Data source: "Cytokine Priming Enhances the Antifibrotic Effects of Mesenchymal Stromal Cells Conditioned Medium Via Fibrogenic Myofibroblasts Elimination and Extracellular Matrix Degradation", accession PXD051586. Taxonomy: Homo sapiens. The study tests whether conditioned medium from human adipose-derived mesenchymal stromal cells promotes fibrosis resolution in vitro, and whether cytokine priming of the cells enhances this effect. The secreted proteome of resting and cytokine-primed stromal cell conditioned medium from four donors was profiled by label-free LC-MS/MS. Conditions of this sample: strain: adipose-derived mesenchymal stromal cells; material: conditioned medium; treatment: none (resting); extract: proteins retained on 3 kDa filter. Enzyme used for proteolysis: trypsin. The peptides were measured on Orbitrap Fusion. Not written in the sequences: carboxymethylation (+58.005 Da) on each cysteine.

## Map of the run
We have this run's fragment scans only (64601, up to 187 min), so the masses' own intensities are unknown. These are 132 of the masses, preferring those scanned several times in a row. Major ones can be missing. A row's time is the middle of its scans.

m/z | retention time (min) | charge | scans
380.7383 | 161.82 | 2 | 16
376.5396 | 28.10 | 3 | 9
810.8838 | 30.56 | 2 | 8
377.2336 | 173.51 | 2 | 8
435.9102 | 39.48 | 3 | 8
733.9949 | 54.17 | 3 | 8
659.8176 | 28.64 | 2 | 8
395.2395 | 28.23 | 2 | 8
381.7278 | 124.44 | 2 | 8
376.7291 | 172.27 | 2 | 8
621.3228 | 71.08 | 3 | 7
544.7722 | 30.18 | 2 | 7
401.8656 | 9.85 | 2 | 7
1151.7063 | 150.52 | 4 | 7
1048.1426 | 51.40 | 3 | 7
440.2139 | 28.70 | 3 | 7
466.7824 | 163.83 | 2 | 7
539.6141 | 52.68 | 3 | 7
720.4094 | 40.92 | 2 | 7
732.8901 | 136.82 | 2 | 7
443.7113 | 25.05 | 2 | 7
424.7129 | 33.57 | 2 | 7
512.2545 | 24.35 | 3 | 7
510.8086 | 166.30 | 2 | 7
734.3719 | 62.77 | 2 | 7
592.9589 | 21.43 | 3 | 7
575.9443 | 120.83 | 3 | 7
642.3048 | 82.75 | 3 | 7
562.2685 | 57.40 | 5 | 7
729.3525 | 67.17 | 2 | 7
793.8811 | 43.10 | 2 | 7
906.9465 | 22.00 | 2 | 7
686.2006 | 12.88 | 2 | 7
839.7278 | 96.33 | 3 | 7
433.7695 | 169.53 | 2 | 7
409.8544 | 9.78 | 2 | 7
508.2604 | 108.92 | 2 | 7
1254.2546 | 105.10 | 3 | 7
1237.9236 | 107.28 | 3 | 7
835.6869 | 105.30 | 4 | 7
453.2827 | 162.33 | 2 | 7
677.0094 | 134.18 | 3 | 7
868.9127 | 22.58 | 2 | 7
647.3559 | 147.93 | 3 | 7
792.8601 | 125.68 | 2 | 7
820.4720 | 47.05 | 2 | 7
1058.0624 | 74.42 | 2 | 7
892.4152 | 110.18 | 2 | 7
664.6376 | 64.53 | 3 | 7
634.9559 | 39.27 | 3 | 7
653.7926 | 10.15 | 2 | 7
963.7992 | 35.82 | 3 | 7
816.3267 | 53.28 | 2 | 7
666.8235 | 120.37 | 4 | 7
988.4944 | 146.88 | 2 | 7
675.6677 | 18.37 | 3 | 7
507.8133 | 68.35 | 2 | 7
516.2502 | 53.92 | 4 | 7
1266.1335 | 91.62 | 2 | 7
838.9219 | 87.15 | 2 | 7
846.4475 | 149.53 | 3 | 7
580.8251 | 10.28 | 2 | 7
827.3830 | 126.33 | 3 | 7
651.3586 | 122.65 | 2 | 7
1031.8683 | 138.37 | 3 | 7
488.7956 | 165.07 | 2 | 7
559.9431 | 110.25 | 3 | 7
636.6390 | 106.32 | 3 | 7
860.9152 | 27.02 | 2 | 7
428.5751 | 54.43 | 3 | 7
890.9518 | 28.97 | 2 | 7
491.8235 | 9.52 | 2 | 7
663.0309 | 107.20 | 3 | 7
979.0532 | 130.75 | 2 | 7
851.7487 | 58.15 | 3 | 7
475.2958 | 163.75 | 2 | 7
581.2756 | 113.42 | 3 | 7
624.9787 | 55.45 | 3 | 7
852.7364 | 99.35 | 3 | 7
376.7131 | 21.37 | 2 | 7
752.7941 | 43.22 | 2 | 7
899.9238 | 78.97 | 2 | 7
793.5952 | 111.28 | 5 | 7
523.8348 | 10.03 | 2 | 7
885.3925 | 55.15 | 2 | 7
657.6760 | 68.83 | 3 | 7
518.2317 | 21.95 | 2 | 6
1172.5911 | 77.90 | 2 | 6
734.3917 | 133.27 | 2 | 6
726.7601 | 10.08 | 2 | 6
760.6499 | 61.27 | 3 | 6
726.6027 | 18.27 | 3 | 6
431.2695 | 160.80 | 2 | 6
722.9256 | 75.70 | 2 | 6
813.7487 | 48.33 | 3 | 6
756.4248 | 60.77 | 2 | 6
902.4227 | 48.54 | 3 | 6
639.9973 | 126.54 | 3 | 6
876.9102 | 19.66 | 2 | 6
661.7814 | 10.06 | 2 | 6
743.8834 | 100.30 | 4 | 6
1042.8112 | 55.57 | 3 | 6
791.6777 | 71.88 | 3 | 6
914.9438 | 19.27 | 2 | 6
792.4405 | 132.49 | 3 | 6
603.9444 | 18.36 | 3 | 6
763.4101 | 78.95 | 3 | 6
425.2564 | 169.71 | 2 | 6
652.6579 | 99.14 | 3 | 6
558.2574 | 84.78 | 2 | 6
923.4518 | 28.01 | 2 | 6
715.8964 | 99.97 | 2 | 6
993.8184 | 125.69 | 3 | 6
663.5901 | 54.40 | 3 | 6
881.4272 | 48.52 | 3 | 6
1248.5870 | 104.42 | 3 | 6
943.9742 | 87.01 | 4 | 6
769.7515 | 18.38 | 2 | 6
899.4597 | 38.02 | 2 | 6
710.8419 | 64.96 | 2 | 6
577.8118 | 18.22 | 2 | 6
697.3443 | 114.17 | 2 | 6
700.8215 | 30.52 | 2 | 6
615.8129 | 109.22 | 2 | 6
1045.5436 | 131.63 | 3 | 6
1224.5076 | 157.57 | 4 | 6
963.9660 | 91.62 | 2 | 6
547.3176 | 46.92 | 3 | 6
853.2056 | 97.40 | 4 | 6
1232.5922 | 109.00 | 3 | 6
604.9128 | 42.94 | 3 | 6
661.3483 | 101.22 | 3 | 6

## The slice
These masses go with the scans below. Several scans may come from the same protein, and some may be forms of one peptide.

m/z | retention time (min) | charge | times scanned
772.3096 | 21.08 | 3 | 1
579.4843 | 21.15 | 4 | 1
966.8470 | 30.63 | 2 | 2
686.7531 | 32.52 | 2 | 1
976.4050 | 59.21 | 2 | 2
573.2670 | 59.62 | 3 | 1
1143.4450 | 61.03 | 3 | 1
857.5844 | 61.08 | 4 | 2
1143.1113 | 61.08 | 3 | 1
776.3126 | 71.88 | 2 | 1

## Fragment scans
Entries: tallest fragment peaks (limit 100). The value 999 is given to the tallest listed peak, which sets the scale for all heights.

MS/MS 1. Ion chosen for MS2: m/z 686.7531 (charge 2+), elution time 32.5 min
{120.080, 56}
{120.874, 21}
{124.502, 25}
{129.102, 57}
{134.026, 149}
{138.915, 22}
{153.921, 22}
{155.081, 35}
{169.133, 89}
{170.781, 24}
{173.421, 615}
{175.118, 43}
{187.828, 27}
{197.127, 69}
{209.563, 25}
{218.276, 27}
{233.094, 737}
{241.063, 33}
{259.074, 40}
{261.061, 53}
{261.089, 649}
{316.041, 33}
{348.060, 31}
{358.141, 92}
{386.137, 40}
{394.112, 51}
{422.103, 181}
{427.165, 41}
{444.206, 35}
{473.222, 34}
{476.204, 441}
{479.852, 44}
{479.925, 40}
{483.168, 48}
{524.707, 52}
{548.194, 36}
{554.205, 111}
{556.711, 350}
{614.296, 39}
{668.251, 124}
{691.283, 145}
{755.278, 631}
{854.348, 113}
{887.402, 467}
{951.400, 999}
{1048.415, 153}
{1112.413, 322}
Best match: CVCPVSNAM[+15.9949]CR
Confidence: 99%
Lower-ranked matches: none
Peak assignments: a1 (134.026), internal-PV-28 (169.133), y1 (175.118), internal-PV (197.127), a2 (233.094), internal-CP (259.074), b2 (261.089), internal-VCP (358.141), a3 (394.112), b3 (422.103), y8-64^2 (444.206), y8^2 (476.204), y3 (483.168), y9-17^2 (548.194), y4 (554.205), y9^2 (556.711), y5 (668.251), y6-64 (691.283), y6 (755.278), y7 (854.348), y8-64 (887.402), y8 (951.400), y9-64 (1048.415), y9 (1112.413)

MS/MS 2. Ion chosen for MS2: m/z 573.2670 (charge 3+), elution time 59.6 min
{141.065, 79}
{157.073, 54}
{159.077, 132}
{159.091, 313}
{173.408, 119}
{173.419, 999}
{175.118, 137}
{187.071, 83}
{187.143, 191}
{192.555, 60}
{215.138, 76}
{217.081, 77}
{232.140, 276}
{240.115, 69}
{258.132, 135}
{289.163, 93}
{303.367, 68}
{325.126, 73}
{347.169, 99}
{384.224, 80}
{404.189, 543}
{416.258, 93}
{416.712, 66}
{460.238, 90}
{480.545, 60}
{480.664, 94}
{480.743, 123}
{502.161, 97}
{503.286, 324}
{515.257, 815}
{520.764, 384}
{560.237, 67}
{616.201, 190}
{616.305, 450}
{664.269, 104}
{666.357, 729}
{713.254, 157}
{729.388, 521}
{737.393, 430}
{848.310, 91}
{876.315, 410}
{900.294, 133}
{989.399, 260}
Best match: NPCQDPYILTPENR
Confidence: 99%
Lower-ranked matches: none
Peak assignments: y1 (175.118), y4^2 (258.132), y2 (289.163), internal-PCQD (502.161), y4 (515.257), b5 (616.201), y5 (616.305), b6 (713.254), y6 (729.388), b7 (876.315), b8 (989.399)

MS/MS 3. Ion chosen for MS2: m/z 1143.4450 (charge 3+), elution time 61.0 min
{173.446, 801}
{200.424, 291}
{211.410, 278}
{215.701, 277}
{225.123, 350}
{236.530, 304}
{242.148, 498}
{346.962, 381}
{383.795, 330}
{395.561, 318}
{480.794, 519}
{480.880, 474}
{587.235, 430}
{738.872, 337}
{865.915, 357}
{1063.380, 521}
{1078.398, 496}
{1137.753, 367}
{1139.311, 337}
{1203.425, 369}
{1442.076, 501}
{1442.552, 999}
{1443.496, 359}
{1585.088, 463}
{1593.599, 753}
Best match: IQCAAGYEQSEHNVCQDIDECTAGTHNCR as its M+1 isotope
Confidence: 60%
Lower-ranked matches: another sequence or form [40%]
Peak assignments: b2-17 (225.123), b2 (242.148), y4 (587.235), y9 (1078.398), y24^2 (1442.076), y27-17^2 (1585.088), y27^2 (1593.599)

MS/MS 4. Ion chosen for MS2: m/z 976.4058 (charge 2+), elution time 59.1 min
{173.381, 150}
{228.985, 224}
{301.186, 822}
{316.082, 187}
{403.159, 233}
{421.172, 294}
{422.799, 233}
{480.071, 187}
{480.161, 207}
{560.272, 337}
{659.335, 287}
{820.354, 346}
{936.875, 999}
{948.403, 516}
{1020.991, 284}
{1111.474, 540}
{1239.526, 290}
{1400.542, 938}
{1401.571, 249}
Best match: unidentified

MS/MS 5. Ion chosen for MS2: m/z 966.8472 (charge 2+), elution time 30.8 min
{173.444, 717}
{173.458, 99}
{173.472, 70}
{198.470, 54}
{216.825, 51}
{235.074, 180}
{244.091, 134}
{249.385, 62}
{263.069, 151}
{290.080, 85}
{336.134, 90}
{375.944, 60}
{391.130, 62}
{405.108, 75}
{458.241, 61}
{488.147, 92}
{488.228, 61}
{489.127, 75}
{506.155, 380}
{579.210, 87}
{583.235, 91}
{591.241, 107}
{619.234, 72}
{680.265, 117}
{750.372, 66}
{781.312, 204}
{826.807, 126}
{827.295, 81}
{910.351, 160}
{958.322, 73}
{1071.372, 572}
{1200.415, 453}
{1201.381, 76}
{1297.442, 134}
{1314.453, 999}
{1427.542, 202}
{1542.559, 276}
Best match: TCQDINECETTNECR
Confidence: 99%
Lower-ranked matches: none
Peak assignments: a2 (235.074), internal-QD (244.091), b2 (263.069), internal-CQ (290.080), y2 (336.134), b3 (391.130), internal-CQD (405.108), b4-18 (488.147), b4-17 (489.127), b4 (506.155), y4 (579.210), a5 (591.241), b5 (619.234), y5 (680.265), y6 (781.312), y13-18^2 (826.807), y13-17^2 (827.295), y7 (910.351), precursor-17^2 (958.322), y8 (1071.372), y9 (1200.415), y10-17 (1297.442), y10 (1314.453), y11 (1427.542), y12 (1542.559)

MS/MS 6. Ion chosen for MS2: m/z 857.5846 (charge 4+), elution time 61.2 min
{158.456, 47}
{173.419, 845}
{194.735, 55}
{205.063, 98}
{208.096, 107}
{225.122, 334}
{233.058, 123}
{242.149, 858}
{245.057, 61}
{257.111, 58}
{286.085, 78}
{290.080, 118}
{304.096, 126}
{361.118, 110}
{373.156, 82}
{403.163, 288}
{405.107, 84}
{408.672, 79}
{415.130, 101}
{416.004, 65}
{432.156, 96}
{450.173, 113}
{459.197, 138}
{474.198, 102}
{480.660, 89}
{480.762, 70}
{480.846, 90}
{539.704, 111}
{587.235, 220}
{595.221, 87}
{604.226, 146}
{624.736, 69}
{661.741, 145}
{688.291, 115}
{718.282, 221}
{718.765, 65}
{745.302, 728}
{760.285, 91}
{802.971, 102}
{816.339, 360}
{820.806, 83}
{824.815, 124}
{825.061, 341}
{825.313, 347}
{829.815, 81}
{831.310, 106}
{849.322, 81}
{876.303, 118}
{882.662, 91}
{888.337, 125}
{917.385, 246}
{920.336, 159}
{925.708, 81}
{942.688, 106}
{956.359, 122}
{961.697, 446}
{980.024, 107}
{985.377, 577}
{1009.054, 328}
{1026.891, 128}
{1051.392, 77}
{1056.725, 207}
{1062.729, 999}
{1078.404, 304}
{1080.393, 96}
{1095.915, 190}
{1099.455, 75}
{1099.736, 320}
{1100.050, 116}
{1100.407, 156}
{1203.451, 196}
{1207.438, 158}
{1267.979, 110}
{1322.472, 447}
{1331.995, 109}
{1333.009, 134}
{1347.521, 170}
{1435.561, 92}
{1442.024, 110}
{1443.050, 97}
Best match: IQCAAGYEQSEHNVCQDIDECTAGTHNCR
Confidence: 99%
Lower-ranked matches: none
Peak assignments: internal-CA-28 (205.063), b2-17 (225.122), internal-CA (233.058), b2 (242.149), internal-QC (290.080), internal-CAA (304.096), internal-QCA (361.118), y6^2 (373.156), b3 (403.163), internal-CQD (405.107), y7^2 (408.672), internal-QCAA (432.156), y3 (450.173), y8^2 (459.197), b4 (474.198), y9^2 (539.704), y4 (587.235), y10-18^2 (595.221), y10^2 (604.226), y11^2 (661.741), y5 (688.291), y12^2 (718.282), y6 (745.302), y7 (816.339), y14-17^2 (831.310), y22^3 (888.337), y8 (917.385), y15^2 (920.336), y23^3 (942.688), y24^3 (961.697), y25^3 (985.377), y26^3 (1009.054), y17^2 (1026.891), y27^3 (1062.729), y9 (1078.404), y20^2 (1203.451), y10 (1207.438), y11 (1322.472), y22^2 (1331.995), b23-18^2 (1333.009), y12 (1435.561), y24^2 (1442.024)

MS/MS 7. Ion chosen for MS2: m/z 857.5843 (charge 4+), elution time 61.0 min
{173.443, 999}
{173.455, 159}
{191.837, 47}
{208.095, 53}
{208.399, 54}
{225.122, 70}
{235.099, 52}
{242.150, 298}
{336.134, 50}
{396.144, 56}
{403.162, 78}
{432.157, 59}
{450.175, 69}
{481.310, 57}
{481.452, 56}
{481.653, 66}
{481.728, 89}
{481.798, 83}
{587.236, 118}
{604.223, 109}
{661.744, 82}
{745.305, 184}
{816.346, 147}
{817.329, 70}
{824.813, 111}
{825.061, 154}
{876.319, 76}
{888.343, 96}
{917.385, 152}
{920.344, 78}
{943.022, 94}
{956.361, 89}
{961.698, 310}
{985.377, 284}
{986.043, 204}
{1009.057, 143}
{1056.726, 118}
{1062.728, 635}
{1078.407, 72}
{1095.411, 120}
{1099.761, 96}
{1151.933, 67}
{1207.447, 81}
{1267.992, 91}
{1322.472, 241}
Same precursor as scan 6 and at about the same time. Recurring here: scan 6's y11, y11^2, y15^2, y22^3, y24^3, y25^3, y26^3 and y27^3.
Best match: IQCAAGYEQSEHNVCQDIDECTAGTHNCR
Confidence: 99%
Lower-ranked matches: none
Peak assignments: b2-17 (225.122), b2 (242.150), y2 (336.134), b3 (403.162), internal-QCAA (432.157), y3 (450.175), y4 (587.236), y10^2 (604.223), y11^2 (661.744), y6 (745.305), y7 (816.346), y22^3 (888.343), y8 (917.385), y15^2 (920.344), y24^3 (961.698), y25^3 (985.377), y26^3 (1009.057), y27^3 (1062.728), y9 (1078.407), y18^2 (1095.411), y10 (1207.447), y11 (1322.472)

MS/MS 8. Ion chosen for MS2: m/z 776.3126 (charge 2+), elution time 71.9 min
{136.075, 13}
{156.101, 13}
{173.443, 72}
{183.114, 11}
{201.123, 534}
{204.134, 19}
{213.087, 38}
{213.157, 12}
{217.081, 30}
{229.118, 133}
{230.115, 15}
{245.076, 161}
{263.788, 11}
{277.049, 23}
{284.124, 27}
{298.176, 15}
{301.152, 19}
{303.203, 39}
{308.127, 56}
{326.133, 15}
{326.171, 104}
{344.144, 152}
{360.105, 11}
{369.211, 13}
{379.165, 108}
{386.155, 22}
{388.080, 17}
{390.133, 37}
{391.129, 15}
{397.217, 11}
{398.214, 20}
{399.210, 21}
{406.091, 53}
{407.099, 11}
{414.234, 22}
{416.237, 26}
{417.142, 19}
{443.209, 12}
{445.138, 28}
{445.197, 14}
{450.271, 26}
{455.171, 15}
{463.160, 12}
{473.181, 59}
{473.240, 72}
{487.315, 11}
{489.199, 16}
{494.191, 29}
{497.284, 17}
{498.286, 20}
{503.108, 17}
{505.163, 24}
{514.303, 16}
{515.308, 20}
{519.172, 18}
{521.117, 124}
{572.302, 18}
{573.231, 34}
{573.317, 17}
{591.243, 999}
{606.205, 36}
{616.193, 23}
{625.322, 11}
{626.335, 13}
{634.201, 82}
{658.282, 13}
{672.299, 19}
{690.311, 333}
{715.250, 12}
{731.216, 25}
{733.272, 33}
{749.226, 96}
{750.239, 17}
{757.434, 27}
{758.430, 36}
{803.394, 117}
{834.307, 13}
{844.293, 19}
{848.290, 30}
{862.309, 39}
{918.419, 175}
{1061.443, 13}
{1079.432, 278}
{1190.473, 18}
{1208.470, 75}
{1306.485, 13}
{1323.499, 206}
Best match: DIDECDIVPDACK
Confidence: 99%
Lower-ranked matches: none
Peak assignments: a2 (201.123), internal-PD (213.087), internal-IV (213.157), internal-DE-28 (217.081), b2 (229.118), internal-DE (245.076), internal-CD (277.049), internal-PDA (284.124), y2 (308.127), b3-18 (326.133), b3 (344.144), y3 (379.165), internal-DEC-18 (388.080), internal-CDI (390.133), internal-DEC (406.091), internal-PDAC (445.138), b4-18 (455.171), b4 (473.181), internal-CDIV (489.199), y4 (494.191), internal-IDEC (519.172), internal-DECD (521.117), y5-18 (573.231), y5 (591.243), a5 (606.205), b5-18 (616.193), b5 (634.201), y6-18 (672.299), y6 (690.311), b6-18 (731.216), b6 (749.226), y7 (803.394), b7-18 (844.293), b7 (862.309), y8 (918.419), y9 (1079.432), y10-18 (1190.473), y10 (1208.470), y11-17 (1306.485), y11 (1323.499)

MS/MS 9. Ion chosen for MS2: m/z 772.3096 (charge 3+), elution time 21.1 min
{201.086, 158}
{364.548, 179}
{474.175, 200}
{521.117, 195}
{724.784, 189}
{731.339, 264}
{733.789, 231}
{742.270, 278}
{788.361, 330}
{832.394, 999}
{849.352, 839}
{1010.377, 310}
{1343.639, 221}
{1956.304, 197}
Best match: RPYQEGTPCSQCPSGYHCK
Confidence: 60%
Lower-ranked matches: another sequence or form [40%]
Peak assignments: b12-18^2 (724.784), b6 (731.339), b12^2 (733.789), y12^2 (742.270), b7 (832.394), y7 (849.352), y8 (1010.377)

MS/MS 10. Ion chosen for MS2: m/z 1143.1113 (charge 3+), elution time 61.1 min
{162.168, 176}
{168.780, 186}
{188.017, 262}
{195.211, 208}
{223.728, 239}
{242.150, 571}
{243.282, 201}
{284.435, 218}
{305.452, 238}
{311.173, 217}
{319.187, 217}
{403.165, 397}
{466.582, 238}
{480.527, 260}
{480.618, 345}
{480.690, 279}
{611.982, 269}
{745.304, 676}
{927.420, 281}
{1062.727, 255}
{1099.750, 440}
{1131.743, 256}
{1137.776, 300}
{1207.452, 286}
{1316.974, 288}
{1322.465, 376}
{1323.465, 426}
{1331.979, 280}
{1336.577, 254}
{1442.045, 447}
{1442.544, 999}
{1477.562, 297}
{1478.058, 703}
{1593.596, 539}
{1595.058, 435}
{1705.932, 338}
The same neutral mass as scan 6, at another charge and at about the same time. The peaks in common include that scan's b2, b3, y6, y10, y11, y24^2 and y27^3.
Best match: IQCAAGYEQSEHNVCQDIDECTAGTHNCR
Confidence: 90%
Lower-ranked matches: none
Peak assignments: b2 (242.150), b3 (403.165), y6 (745.304), y27^3 (1062.727), y10 (1207.452), y11 (1322.465), y11 M+1 (1323.465), y24^2 (1442.045), y24^2 M+1 (1442.544), y25^2 (1477.562), y25^2 M+1 (1478.058), y27^2 (1593.596)

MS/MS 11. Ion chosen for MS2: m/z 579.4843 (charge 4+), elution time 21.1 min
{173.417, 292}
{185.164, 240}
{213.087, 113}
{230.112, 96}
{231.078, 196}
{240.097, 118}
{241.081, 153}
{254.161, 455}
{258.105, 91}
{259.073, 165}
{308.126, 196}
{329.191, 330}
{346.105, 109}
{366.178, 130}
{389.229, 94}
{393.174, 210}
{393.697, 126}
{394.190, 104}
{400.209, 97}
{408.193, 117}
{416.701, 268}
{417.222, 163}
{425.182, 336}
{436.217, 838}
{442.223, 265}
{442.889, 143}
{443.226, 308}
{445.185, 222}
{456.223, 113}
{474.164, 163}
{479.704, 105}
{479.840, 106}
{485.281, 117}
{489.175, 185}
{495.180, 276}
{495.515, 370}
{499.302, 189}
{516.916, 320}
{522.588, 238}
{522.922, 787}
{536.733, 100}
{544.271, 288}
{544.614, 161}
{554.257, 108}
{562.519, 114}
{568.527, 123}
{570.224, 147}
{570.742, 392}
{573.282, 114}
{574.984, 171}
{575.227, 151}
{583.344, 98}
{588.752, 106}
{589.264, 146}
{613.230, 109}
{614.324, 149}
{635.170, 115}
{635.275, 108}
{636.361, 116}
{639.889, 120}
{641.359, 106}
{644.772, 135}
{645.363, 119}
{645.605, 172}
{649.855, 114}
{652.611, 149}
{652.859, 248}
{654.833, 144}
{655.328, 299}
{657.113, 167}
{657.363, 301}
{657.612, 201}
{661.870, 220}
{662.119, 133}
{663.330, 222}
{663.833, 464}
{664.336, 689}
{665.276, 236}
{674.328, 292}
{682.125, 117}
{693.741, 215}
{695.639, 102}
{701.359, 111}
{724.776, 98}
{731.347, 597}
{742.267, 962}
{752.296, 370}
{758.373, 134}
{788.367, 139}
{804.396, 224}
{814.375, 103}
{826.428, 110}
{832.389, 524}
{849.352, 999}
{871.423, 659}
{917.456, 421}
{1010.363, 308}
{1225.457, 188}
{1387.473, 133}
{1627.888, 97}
Best match: RPYQEGTPCSQCPSGYHCK
Confidence: 99%
Lower-ranked matches: none
Peak assignments: b2 (254.161), y2 (308.126), internal-PCS (346.105), b6^2 (366.178), a3 (389.229), b7-17^2 (408.193), b7^2 (416.701), b3 (417.222), y7^2 (425.182), y3 (445.185), b8-18^2 (456.223), internal-PCSQ (474.164), y12^3 (495.180), y12^3 M+1 (495.515), b9-18^2 (536.733), precursor-18^4 (574.984), precursor-17^4 (575.227), y10^2 (613.230), b11-17^2 (644.772), y5 (665.276), b5 (674.328), y11^2 (693.741), b12-18^2 (724.776), b6 (731.347), y12^2 (742.267), y6 (752.296), a7 (804.396), b7-18 (814.375), b7 (832.389), y7 (849.352), y8 (1010.363), y10 (1225.457)

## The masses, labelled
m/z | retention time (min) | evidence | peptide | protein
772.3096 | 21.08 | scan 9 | RPYQEGTPCSQCPSGYHCK (uncertain) | PI16, if the peptide is right
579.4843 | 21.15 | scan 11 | RPYQEGTPCSQCPSGYHCK | PI16
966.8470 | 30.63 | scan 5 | TCQDINECETTNECR | EFEMP1
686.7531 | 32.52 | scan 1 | CVCPVSNAM[+15.9949]CR | EFEMP1
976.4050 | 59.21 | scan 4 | unassigned | -
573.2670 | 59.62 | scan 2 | NPCQDPYILTPENR | EFEMP1
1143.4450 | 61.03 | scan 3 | IQCAAGYEQSEHNVCQDIDECTAGTHNCR as its M+1 isotope (uncertain) | EFEMP1, if the peptide is right
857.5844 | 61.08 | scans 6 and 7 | IQCAAGYEQSEHNVCQDIDECTAGTHNCR | EFEMP1
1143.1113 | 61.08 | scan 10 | IQCAAGYEQSEHNVCQDIDECTAGTHNCR | EFEMP1
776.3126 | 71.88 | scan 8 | DIDECDIVPDACK | EFEMP1

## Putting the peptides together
- Scans 1, 2, 5, 6, 7, 8 and 10: 5 peptides of EGF-containing fibulin-like extracellular matrix protein 1 (EFEMP1, Q12805). These scans cover residues 44-56, 157-185, 331-345 and 363-387 of its 493 residues. Scan 3 may belong here too.